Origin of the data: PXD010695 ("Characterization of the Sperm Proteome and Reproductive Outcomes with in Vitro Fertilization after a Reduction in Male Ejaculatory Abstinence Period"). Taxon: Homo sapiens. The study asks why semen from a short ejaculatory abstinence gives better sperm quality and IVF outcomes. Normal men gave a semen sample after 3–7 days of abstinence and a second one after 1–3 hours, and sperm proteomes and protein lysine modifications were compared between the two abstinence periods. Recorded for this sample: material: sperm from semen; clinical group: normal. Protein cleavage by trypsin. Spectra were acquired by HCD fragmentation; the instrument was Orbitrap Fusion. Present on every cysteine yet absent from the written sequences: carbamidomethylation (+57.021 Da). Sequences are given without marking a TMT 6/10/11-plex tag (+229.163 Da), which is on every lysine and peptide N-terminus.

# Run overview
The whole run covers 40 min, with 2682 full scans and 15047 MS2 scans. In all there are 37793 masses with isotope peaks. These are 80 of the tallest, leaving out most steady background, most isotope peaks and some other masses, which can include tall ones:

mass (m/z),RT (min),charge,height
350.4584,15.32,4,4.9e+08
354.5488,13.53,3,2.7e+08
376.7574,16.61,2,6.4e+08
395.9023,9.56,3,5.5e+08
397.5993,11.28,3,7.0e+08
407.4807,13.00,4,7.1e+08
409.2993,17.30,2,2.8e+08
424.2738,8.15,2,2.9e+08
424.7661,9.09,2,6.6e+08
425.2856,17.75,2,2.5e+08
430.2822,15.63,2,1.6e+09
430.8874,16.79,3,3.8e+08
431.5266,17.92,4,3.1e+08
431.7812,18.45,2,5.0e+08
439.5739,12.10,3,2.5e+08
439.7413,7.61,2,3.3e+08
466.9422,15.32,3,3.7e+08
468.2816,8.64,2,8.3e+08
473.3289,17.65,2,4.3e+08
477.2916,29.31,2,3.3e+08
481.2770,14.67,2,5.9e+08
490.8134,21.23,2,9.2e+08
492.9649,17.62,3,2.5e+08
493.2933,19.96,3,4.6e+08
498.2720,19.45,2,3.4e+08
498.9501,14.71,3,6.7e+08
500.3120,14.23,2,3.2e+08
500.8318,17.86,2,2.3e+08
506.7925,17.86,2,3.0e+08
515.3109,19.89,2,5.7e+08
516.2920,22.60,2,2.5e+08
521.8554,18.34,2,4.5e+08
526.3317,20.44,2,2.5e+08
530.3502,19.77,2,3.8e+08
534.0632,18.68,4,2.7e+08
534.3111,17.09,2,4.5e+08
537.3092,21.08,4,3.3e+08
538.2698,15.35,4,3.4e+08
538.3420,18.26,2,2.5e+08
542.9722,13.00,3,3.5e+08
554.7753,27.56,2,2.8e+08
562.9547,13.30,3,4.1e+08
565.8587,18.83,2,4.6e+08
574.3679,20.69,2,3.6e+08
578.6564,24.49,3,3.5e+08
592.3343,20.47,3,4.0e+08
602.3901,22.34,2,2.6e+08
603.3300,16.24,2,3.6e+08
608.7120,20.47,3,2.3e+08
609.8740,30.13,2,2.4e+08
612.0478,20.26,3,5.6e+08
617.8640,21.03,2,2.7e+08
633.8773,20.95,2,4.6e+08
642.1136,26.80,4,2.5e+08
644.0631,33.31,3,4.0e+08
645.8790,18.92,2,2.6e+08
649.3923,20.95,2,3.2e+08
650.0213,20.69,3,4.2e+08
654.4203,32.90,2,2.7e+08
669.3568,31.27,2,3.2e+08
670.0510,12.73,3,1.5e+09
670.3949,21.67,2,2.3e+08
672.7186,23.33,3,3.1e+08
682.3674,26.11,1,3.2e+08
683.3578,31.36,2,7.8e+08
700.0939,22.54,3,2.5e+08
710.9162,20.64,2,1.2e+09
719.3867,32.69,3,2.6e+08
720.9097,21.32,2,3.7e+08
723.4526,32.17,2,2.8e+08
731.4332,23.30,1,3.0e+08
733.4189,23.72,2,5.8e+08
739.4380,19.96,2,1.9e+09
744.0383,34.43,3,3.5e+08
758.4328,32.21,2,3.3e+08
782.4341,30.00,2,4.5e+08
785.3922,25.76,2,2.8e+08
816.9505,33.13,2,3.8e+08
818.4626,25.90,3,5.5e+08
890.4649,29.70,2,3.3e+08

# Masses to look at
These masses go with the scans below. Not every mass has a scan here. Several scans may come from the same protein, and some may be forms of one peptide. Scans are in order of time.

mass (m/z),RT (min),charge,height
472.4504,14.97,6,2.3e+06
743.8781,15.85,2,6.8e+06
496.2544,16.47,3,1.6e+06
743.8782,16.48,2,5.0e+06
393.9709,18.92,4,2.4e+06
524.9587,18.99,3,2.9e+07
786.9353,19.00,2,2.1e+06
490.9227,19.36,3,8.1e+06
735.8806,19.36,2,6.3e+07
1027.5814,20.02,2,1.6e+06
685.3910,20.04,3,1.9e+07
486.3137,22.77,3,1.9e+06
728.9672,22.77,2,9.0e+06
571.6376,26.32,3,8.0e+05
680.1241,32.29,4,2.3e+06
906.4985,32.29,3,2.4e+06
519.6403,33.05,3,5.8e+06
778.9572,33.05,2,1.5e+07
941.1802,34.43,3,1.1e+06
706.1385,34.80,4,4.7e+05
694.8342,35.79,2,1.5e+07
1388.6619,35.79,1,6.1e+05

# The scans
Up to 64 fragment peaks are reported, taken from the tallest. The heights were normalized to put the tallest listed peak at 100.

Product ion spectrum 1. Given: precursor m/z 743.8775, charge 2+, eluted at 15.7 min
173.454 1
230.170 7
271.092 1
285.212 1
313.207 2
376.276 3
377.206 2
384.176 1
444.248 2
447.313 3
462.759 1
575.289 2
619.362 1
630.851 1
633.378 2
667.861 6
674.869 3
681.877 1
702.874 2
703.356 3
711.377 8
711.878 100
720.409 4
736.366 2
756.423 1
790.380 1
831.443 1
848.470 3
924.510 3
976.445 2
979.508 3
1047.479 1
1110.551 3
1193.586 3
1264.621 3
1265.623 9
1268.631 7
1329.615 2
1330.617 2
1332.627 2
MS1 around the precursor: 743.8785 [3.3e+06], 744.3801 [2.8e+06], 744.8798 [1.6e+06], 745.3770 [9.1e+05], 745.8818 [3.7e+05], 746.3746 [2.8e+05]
Fragment annotation:
711.88	p-64^2+
230.17	cleaved tag
720.41	y5
376.28	y1
447.31	y2
1110.55	y8
848.47	y6
979.51	y7
633.38	y4
976.45	b7-64
575.29	b3-64
444.25	b2-64
377.21	b1
1047.48	b8-64
831.44	y6-17
790.38	b5-64
Putative peptide: M[Oxidation]MMQSGEAK [90%]
From: ADP/ATP translocase 4 (SLC25A31, Q9H0C2)

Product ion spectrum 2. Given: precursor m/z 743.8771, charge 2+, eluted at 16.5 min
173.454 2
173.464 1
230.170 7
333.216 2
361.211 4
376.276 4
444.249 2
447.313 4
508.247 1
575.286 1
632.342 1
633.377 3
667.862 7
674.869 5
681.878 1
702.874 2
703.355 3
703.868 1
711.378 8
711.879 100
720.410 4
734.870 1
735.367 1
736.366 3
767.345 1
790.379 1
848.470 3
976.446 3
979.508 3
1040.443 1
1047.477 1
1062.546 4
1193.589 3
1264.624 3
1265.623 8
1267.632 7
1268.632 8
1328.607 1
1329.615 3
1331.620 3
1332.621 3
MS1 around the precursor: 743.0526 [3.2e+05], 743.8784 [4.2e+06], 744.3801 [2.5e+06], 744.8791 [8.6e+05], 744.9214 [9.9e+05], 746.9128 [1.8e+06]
Same precursor as scan 1. A modification may sit on another residue here, which would move the fragments between the two sites. The peaks in common include that scan's y1, y2, y4, y5, y6 and y7.
Fragment annotation:
711.88	p-64^2+
230.17	cleaved tag
1062.55	y8-64
361.21	b1
720.41	y5
447.31	y2
376.28	y1
633.38	y4
979.51	y7
848.47	y6
976.45	b7-64
333.22	a1
444.25	b2-64
1040.44	b7
1047.48	b8-64
735.37	p-17^2+
734.87	p-18^2+
508.25	b2
575.29	b3-64
790.38	b5-64
767.35	b4
Putative peptide: MM[Oxidation]MQSGEAK [85%]; none of these [15%]
From: ADP/ATP translocase 4 (SLC25A31, Q9H0C2)

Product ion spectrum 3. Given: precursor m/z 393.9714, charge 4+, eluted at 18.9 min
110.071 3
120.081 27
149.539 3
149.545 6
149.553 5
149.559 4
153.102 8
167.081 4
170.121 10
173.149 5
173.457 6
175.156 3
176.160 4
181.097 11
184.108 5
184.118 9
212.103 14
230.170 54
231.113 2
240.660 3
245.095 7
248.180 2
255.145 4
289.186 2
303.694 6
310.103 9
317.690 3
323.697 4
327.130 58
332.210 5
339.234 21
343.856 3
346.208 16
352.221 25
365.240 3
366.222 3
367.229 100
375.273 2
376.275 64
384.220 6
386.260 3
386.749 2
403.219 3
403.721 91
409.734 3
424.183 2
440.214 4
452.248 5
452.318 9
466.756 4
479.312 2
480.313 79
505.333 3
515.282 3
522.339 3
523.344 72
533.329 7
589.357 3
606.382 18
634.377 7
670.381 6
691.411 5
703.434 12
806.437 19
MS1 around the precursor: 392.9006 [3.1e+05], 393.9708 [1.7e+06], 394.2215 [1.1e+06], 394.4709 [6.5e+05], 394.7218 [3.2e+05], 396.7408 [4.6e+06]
Fragment annotation:
367.23	b1
403.72	b5^2+
480.31	b2
523.34	y2
376.28	y1
327.13	internal-PND
230.17	cleaved tag
120.08	immonium F
352.22	y4-64^2+
339.23	a1
806.44	b5
606.38	y3-64
346.21	b4^2+
212.10	internal-PN
703.43	y4-64
184.12	b1^2+
452.32	a2
245.10	internal-PM[Oxidation]
384.22	y4^2+
670.38	y3
184.11	internal-PN-28
452.25	b6^2+
691.41	b4
440.21	internal-LPND
110.07	immonium H
240.66	b2^2+
505.33	y2-18
289.19	b3^2+
424.18	internal-PNDP
Putative peptide: HLPNDPM[Oxidation]FK [99%]
From: Citrate synthase, mitochondrial (CS, O75390)

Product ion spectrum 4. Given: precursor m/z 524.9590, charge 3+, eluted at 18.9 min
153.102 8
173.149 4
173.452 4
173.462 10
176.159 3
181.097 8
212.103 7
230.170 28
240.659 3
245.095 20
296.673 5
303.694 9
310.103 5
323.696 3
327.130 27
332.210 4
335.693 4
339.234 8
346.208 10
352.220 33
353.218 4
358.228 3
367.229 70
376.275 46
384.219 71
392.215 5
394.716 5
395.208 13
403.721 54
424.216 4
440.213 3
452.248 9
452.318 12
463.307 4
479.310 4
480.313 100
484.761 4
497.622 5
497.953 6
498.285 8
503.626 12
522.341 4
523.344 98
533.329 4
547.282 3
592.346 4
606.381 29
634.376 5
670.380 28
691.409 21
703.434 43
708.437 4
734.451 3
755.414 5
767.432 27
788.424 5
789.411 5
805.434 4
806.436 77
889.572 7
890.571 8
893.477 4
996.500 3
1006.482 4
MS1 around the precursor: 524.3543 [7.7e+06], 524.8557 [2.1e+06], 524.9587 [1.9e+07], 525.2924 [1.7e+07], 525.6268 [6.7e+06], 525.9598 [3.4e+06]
The same neutral mass as scan 3, in a different charge state and at about the same time. Recurring here: scan 3's b4^2+, b5, b5^2+, b6^2+, y1, y2, y3 and y4^2+.
Fragment annotation:
480.31	b2
523.34	y2
806.44	b5
384.22	y4^2+
367.23	b1
403.72	b5^2+
376.28	y1
703.43	y4-64
352.22	y4-64^2+
606.38	y3-64
670.38	y3
230.17	cleaved tag
767.43	y4
327.13	internal-PND
691.41	b4
245.10	internal-PM[Oxidation]
395.21	b5-17^2+
452.32	a2
503.63	p-64^3+
346.21	b4^2+
452.25	b6^2+
303.69	y3-64^2+
339.23	a1
212.10	internal-PN
788.42	b5-18
394.72	b5-18^2+
789.41	b5-17
335.69	y3^2+
240.66	b2^2+
440.21	internal-LPND
996.50	y6
547.28	y7^2+
Putative peptide: HLPNDPM[Oxidation]FK [99%]
From: Citrate synthase, mitochondrial (CS, O75390)

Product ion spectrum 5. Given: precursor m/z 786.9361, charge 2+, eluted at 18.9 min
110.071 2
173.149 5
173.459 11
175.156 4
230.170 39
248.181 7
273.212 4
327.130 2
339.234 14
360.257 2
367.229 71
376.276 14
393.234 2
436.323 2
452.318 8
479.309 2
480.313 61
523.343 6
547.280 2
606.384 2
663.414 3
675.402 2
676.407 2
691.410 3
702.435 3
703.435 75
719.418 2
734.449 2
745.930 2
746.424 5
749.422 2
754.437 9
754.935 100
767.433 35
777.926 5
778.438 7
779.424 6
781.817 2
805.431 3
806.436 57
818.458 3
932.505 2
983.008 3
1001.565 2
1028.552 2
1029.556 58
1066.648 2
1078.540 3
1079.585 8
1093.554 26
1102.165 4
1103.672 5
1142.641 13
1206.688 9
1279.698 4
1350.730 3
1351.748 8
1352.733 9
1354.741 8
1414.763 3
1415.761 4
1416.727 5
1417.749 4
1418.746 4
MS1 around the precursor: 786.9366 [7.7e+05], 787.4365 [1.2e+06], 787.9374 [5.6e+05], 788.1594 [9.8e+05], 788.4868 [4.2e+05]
The same neutral mass as scan 3, in a different charge state and at about the same time. The peaks in common include that scan's b1, b2, b4, b5, y1 and y2.
Fragment annotation:
754.94	p-64^2+
703.44	y4-64
367.23	b1
480.31	b2
1029.56	y7-64
806.44	b5
230.17	cleaved tag
767.43	y4
1093.55	y7
376.28	y1
339.23	a1
1142.64	y8-64
452.32	a2
778.44	a5
523.34	y2
777.93	p-18^2+
691.41	b4
663.41	a4
818.46	y5-64
932.51	y6-64
110.07	immonium H
606.38	y3-64
327.13	internal-PND
749.42	y4-18
547.28	y7^2+
Putative peptide: HLPNDPM[Oxidation]FK [99%]
From: Citrate synthase, mitochondrial (CS, O75390)

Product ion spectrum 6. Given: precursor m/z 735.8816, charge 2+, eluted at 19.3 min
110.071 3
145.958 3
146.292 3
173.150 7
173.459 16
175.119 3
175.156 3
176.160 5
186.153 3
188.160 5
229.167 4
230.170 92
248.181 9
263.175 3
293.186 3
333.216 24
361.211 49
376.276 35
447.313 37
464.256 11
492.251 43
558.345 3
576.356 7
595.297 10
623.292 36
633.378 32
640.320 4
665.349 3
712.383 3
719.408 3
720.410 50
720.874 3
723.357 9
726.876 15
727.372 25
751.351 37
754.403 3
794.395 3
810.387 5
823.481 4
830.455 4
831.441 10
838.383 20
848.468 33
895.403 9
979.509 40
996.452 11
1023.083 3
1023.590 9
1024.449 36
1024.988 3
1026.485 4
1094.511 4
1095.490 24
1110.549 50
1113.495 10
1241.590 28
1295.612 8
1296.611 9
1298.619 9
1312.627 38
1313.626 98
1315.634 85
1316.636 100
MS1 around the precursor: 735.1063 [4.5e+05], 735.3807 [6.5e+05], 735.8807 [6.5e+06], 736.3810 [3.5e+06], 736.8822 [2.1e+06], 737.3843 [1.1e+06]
Relative to scan 2, this peptide measures about 15.99 Da lighter. Recurring here: that scan's b1, y1, y2, y4, y5, y6 and y7. Moved by the same mass: that scan's b2 to 492.25, b4 to 751.35, b7 to 1024.45.
Fragment annotation:
230.17	cleaved tag
720.41	y5
1110.55	y8
361.21	b1
492.25	b2
979.51	y7
751.35	b4
447.31	y2
1024.45	b7
623.29	b3
376.28	y1
848.47	y6
633.38	y4
727.37	p-17^2+
333.22	a1
1095.49	b8
838.38	b5
726.88	p-18^2+
464.26	a2
996.45	a7
831.44	y6-17
595.30	a3
723.36	a4
895.40	b6
576.36	y3
810.39	a5
830.46	y6-18
558.35	y3-18
Putative peptide: MMMQSGEAK [99%]
From: ADP/ATP translocase 4 (SLC25A31, Q9H0C2)

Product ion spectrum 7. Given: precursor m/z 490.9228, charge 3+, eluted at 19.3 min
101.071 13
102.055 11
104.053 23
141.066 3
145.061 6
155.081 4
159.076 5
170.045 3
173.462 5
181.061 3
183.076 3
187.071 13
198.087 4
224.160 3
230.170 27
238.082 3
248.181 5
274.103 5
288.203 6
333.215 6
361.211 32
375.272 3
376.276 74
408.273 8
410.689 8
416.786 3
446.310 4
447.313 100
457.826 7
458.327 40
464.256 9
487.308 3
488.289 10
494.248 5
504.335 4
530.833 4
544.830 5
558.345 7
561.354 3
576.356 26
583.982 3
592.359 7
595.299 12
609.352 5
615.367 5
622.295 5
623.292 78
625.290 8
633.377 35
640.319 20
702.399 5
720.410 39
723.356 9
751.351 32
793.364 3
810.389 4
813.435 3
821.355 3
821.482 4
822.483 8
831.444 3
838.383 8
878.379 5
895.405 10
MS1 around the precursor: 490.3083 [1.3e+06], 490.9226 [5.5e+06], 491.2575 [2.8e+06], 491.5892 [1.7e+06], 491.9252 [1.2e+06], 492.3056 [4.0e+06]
The same neutral mass as scan 6, at another charge and at about the same time. Recurring here: scan 6's b4, b5, b6, y1, y2, y3, y4 and y5.
Fragment annotation:
447.31	y2
623.29	b3
376.28	y1
720.41	y5
633.38	y4
361.21	b1
751.35	b4
230.17	cleaved tag
576.36	y3
104.05	immonium M
101.07	immonium Q
187.07	internal-GE
595.30	a3
102.06	immonium E
895.41	b6
723.36	a4
464.26	a2
838.38	b5
558.35	y3-18
145.06	internal-SG
333.22	a1
702.40	y5-18
159.08	internal-GE-28
274.10	internal-SGE
878.38	b6-17
615.37	y4-18
810.39	a5
224.16	y2^2+
831.44	y6-17
821.36	b5-17
Putative peptide: MMMQSGEAK [99%]
From: ADP/ATP translocase 4 (SLC25A31, Q9H0C2)

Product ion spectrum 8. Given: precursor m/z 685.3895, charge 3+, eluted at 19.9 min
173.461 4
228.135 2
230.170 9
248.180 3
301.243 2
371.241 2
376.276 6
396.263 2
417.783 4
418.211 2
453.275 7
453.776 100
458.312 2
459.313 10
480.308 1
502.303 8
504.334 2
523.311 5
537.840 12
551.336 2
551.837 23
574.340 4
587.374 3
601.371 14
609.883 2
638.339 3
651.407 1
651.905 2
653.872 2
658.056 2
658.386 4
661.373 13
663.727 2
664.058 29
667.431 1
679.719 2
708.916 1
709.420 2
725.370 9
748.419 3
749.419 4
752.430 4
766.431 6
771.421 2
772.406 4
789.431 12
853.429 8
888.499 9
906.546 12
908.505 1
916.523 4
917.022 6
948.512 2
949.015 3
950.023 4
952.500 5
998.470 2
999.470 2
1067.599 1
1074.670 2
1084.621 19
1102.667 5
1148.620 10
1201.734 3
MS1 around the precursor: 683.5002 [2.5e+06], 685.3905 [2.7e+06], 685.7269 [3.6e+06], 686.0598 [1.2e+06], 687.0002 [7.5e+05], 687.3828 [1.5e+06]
Fragment annotation:
453.78	b4^2+
664.06	p-64^3+
551.84	b6^2+
1084.62	y8-64
601.37	b7^2+
661.37	y4-64
906.55	b4
789.43	y5-64
459.31	y2-64
1148.62	y8
230.17	cleaved tag
888.50	y6-64
725.37	y4
502.30	b5^2+
853.43	y5
376.28	y1
766.43	b10^2+
523.31	y2
1102.67	b6
952.50	y6
574.34	y3-64
1201.73	b7
638.34	y3
679.72	p-17^3+
1074.67	a6
228.14	internal-VQ
418.21	y5-18^2+
396.26	b3^2+
709.42	b9^2+ iso1
708.92	b9^2+
Putative peptide: KFGDPVVQSDM[Oxidation]K [99%]
From: Heat shock 70 kDa protein 1A (HSPA1A, P0DMV8)

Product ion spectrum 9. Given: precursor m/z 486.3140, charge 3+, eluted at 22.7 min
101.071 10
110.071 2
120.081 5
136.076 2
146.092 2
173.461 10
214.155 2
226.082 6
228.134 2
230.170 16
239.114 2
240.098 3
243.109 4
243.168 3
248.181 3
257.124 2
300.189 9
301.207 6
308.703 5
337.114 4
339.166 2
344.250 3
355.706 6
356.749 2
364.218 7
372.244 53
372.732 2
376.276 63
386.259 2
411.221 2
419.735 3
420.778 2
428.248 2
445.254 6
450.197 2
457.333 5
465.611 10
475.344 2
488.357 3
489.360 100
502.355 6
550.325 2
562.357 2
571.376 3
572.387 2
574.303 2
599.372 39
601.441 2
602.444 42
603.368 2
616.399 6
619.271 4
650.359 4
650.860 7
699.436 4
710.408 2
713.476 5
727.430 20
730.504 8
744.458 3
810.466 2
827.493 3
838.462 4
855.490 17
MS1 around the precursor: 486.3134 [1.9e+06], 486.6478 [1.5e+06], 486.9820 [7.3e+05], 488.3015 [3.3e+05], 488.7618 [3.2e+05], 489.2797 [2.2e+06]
Fragment annotation:
489.36	y2
376.28	y1
372.24	b2
602.44	y3
599.37	b4
727.43	b5
855.49	b6
230.17	cleaved tag
101.07	immonium Q
730.50	y4
301.21	b1
713.48	y4-17
457.33	a3
838.46	b6-17
699.44	a5
243.11	internal-NQ
827.49	a6
344.25	a2
571.38	a4
710.41	b5-17
257.12	internal-QQ
228.13	internal-LN
Putative peptide: AALNQQILK [99%]
From: Rhophilin-2 (RHPN2, Q8IUC4)

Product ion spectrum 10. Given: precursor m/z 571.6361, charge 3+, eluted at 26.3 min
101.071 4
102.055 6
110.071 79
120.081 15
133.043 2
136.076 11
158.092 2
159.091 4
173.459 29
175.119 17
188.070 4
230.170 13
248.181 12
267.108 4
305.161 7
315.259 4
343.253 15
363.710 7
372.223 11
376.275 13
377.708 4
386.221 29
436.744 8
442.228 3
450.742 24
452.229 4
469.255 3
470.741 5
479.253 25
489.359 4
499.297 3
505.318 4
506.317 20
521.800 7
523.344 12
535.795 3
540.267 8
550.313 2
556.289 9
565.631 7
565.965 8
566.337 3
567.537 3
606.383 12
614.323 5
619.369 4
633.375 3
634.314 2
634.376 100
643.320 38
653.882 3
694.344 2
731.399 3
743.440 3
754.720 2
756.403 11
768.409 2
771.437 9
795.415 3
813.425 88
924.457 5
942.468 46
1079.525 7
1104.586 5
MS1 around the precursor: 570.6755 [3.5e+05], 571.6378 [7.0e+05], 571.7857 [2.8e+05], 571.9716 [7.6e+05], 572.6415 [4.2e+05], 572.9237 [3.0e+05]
Fragment annotation:
634.38	b3
813.43	y7
110.07	immonium H
942.47	y8
643.32	y5
386.22	b4^2+
479.25	b6^2+
450.74	b5^2+
506.32	b2
175.12	y1
120.08	immonium F
343.25	b1
230.17	cleaved tag
606.38	a3
756.40	y6
136.08	immonium Y
556.29	y4
771.44	b4
565.97	p-17^3+
540.27	y9^2+
565.63	p-18^3+
1079.53	y9
305.16	y2-17
102.06	immonium E
924.46	y8-18
470.74	b6-17^2+
377.71	b4-17^2+
452.23	y3-17
267.11	internal-HE
315.26	a1
101.07	immonium Q
469.26	y3
442.23	b5-17^2+
535.80	b7^2+
743.44	a4
795.42	y7-18
158.09	y1-17
Putative peptide: IYQHEGISSFFR [99%]
From: ADP/ATP translocase 4 (SLC25A31, Q9H0C2)

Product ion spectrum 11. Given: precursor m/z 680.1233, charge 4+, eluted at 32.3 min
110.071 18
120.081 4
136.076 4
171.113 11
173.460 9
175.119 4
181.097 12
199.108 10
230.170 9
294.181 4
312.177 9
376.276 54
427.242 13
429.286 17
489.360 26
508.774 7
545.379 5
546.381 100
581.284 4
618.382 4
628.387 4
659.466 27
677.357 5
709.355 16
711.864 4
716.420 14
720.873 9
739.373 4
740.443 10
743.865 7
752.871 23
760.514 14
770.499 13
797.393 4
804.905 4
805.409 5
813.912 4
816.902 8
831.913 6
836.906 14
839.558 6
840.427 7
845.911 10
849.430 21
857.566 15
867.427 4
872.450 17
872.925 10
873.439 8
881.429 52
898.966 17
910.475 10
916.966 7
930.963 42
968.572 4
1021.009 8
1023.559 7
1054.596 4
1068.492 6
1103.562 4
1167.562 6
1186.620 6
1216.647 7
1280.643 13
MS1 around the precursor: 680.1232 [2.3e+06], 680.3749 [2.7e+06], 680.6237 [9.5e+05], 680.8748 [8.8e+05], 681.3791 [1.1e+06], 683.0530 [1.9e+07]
Fragment annotation:
546.38	y3
376.28	y1
881.43	b13^2+
930.96	b14^2+
659.47	y4
489.36	y2
752.87	b11^2+
110.07	immonium H
429.29	y6^2+
709.36	b10^2+
857.57	y6
760.51	y5
836.91	b12-18^2+
1280.64	b9
181.10	internal-PT-18
171.11	internal-AV
199.11	internal-PT
845.91	b12^2+
230.17	cleaved tag
1021.01	b16-18^2+
743.87	b11-18^2+
1216.65	b9-64
1167.56	b8
1068.49	b7
839.56	y6-18
1103.56	b8-64
Putative peptide: M[Oxidation]M[Oxidation]ITSQDVLHSWAVPTLGLK [99%]
From: Cytochrome c oxidase subunit 2 (MT-CO2, P00403)

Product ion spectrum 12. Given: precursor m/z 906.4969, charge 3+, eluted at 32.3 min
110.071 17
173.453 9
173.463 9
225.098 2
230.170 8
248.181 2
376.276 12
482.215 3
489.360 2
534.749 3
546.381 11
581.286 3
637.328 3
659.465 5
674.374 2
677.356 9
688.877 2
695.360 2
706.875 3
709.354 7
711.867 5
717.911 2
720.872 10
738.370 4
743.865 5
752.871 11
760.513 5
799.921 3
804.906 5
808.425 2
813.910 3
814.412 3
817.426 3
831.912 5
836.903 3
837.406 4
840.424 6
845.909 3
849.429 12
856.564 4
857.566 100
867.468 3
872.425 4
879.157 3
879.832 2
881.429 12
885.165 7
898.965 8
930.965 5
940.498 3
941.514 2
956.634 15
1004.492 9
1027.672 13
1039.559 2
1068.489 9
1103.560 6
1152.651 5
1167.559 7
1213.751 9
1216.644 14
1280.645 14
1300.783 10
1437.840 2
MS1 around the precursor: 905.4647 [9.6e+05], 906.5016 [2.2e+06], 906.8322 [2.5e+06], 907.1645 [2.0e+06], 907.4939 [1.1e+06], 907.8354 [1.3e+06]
Same neutral mass as scan 11, in a different charge state and at about the same time. The peaks in common include scan 11's b13^2+, b14^2+, y1, y2, y3, y4, y5 and y6.
Fragment annotation:
857.57	y6
110.07	immonium H
956.63	y7
1216.64	b9-64
1280.65	b9
1027.67	y8
376.28	y1
881.43	b13^2+
546.38	y3
752.87	b11^2+
1300.78	y10
1068.49	b7
1004.49	b7-64
1213.75	y9
230.17	cleaved tag
709.35	b10^2+
1167.56	b8
885.17	p-64^3+
1103.56	b8-64
930.97	b14^2+
743.87	b11-18^2+
760.51	y5
659.47	y4
872.43	b13-18^2+
837.41	b12-18^2+ iso1
738.37	b4
836.90	b12-18^2+
845.91	b12^2+
482.22	internal-HSWA
637.33	b3
225.10	internal-HS
674.37	b4-64
1437.84	y11
489.36	y2
Putative peptide: M[Oxidation]M[Oxidation]ITSQDVLHSWAVPTLGLK [99%]
From: Cytochrome c oxidase subunit 2 (MT-CO2, P00403)

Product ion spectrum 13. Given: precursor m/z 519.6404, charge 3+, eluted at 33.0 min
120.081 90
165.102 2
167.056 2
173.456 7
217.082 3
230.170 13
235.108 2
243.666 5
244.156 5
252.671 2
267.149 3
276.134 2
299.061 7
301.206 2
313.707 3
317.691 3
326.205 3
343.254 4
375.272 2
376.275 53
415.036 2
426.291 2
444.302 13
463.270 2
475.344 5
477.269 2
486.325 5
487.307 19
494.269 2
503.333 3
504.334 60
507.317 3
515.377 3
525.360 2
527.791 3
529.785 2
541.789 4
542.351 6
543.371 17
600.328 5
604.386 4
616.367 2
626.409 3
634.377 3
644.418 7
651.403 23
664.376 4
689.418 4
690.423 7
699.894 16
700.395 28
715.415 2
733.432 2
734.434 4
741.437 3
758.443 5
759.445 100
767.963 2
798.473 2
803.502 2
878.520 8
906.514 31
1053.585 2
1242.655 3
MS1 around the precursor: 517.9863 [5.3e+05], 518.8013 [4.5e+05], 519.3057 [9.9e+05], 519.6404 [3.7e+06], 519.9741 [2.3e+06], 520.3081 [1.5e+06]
Fragment annotation:
759.45	b5
120.08	immonium F
504.33	y2
376.28	y1
906.51	b6
651.40	y3
487.31	y2-17
543.37	b3
230.17	cleaved tag
444.30	b2
878.52	a6
644.42	b4
244.16	y2-17^2+
486.33	y2-18
343.25	b1
626.41	b4-18
326.21	y3^2+
217.08	internal-TD
741.44	b5-18
317.69	y3-17^2+
634.38	y3-17
515.38	a3
798.47	y4
1053.59	b7
525.36	b3-18
276.13	internal-FQ
426.29	b2-18
252.67	y2^2+
Putative peptide: LTVTDFFQK [99%]
From: Rhophilin-2 (RHPN2, Q8IUC4)

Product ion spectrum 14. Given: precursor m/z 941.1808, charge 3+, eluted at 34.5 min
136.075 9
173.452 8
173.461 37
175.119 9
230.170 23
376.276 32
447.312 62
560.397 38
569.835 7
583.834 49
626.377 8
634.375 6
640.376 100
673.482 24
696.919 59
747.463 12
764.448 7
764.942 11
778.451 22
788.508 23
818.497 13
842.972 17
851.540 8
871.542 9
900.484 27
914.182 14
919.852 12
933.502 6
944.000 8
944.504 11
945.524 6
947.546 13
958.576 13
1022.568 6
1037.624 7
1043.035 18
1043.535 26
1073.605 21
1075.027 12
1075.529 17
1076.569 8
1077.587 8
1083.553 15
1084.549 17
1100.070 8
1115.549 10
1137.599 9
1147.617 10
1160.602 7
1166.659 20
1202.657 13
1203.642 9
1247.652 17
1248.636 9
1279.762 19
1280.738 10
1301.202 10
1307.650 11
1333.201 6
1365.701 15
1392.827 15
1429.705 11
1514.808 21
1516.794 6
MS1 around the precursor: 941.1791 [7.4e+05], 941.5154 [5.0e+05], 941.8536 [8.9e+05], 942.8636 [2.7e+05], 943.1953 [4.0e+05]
Fragment annotation:
640.38	b6^2+
447.31	y2
696.92	b7^2+
583.83	b5^2+
560.40	y3
376.28	y1
900.48	b10^2+
673.48	y4
230.17	cleaved tag
788.51	y5
778.45	b8^2+
1073.61	y8-64
1166.66	b5
842.97	b9^2+
1075.53	b13^2+ iso1
1365.70	y10-64
1392.83	b7
958.58	y7-64
919.85	p-64^3+
1075.03	b13^2+
944.50	b11^2+ iso1
1429.71	y10
871.54	y6-64
1137.60	y8
1248.64	y9-18
136.08	immonium Y
944.00	b11^2+
851.54	b3
1037.62	b4
1022.57	y7
Putative peptide: TKYWELIYEDSM[Oxidation]DLIAK [99%]
From: Citrate synthase, mitochondrial (CS, O75390)

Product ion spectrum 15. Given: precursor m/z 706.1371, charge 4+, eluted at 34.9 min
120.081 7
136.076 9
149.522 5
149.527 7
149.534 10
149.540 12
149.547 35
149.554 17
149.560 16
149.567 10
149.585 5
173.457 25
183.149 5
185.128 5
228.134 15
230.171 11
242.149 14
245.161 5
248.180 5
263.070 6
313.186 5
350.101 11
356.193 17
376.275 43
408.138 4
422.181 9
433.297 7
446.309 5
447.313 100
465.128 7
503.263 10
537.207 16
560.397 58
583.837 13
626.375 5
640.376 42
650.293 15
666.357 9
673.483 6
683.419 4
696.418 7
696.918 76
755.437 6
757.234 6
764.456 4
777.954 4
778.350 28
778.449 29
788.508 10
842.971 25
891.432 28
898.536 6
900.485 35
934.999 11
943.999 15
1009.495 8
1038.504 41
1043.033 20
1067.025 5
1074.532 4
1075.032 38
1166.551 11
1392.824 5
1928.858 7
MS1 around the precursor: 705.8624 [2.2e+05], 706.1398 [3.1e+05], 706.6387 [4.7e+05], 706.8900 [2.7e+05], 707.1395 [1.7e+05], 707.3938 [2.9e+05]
The same neutral mass as scan 14, in a different charge state and at about the same time. Recurring here: scan 14's b10^2+, b11^2+, b13^2+, y1, y2, y3, y4 and y5.
Fragment annotation:
447.31	y2
696.92	b7^2+
560.40	y3
376.28	y1
640.38	b6^2+
1075.03	b13^2+
900.49	b10^2+
778.45	b8^2+
842.97	b9^2+
944.00	b11^2+
583.84	b5^2+
350.10	internal-DSM[Oxidation]
935.00	b11-18^2+
230.17	cleaved tag
788.51	y5
136.08	immonium Y
465.13	internal-DSM[Oxidation]D
673.48	y4
263.07	internal-M[Oxidation]D
1392.82	b7
185.13	internal-IA
408.14	internal-YED
Putative peptide: TKYWELIYEDSM[Oxidation]DLIAK [99%]
From: Citrate synthase, mitochondrial (CS, O75390)

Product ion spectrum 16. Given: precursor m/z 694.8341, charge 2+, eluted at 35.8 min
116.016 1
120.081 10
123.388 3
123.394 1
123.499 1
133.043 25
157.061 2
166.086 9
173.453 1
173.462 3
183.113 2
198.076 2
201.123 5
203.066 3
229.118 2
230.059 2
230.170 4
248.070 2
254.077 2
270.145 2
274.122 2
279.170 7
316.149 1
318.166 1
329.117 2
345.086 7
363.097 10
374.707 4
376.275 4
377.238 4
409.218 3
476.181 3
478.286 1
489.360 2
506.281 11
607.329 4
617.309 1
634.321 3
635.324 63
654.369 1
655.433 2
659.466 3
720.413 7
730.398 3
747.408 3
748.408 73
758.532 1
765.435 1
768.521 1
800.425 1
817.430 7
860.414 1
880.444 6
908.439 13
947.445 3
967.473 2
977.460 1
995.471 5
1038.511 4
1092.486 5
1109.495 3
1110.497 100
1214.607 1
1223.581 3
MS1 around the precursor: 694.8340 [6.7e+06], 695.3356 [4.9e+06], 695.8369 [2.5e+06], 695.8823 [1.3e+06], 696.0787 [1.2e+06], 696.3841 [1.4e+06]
Fragment annotation:
1110.50	b7
748.41	b4
635.32	b3
133.04	immonium C(cam)
908.44	b5
506.28	b2
363.10	internal-CSD
120.08	immonium F
166.09	y1
345.09	internal-CSD-18
279.17	y2
720.41	a4
880.44	a5
995.47	b6
201.12	internal-DL-28
1092.49	b7-18
607.33	a3
230.17	cleaved tag
377.24	b1
730.40	b4-18
1223.58	b8
203.07	internal-SD
476.18	internal-LCSD
248.07	internal-CS
230.06	internal-CS-18
967.47	a6
229.12	internal-DL
274.12	internal-LC
617.31	b3-18
316.15	internal-SDL
977.46	b6-18
478.29	a2
Putative peptide: FEELCSDLF [99%]
From: Heat shock 70 kDa protein 1A (HSPA1A, P0DMV8) (or a close relative)

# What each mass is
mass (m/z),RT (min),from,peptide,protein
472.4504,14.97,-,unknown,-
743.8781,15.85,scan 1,M[Oxidation]MMQSGEAK,SLC25A31
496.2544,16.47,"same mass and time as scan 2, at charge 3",MM[Oxidation]MQSGEAK,SLC25A31
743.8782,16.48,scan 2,MM[Oxidation]MQSGEAK,SLC25A31
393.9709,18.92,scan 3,HLPNDPM[Oxidation]FK,CS
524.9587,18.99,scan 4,HLPNDPM[Oxidation]FK,CS
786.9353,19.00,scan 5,HLPNDPM[Oxidation]FK,CS
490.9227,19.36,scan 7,MMMQSGEAK,SLC25A31
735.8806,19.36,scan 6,MMMQSGEAK,SLC25A31
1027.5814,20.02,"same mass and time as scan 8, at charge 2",KFGDPVVQSDM[Oxidation]K,HSPA1A
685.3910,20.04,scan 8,KFGDPVVQSDM[Oxidation]K,HSPA1A
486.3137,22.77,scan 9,AALNQQILK,RHPN2
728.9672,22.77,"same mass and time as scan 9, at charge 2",AALNQQILK,RHPN2
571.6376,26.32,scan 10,IYQHEGISSFFR,SLC25A31
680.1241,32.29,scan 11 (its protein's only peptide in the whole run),M[Oxidation]M[Oxidation]ITSQDVLHSWAVPTLGLK,MT-CO2 (rests on one peptide)
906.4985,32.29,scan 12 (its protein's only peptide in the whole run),M[Oxidation]M[Oxidation]ITSQDVLHSWAVPTLGLK,MT-CO2 (rests on one peptide)
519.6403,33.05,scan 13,LTVTDFFQK,RHPN2
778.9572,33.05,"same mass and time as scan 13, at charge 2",LTVTDFFQK,RHPN2
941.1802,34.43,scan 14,TKYWELIYEDSM[Oxidation]DLIAK,CS
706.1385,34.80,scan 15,TKYWELIYEDSM[Oxidation]DLIAK,CS
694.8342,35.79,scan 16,FEELCSDLF,HSPA1A (or a close relative)
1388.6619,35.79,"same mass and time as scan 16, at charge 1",FEELCSDLF,HSPA1A (or a close relative)

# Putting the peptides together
- Scans 1, 2, 6, 7 and 10: 2 peptides of ADP/ATP translocase 4 (SLC25A31, Q9H0C2). These scans cover residues 250-258 and 271-282 of its 315 residues.
- Scans 3, 4, 5, 14 and 15: 2 peptides of Citrate synthase, mitochondrial (CS, O75390). These scans cover residues 192-208 and 367-375 of its 466 residues.
- Scans 8 and 16: 2 peptides of Heat shock 70 kDa protein 1A (HSPA1A, P0DMV8). These scans cover residues 77-88 and 302-310 of its 641 residues. 1 of the peptides could also come from a close relative.
- Scans 9 and 13: 2 peptides of Rhophilin-2 (RHPN2, Q8IUC4). These scans cover residues 41-49 and 490-498 of its 686 residues.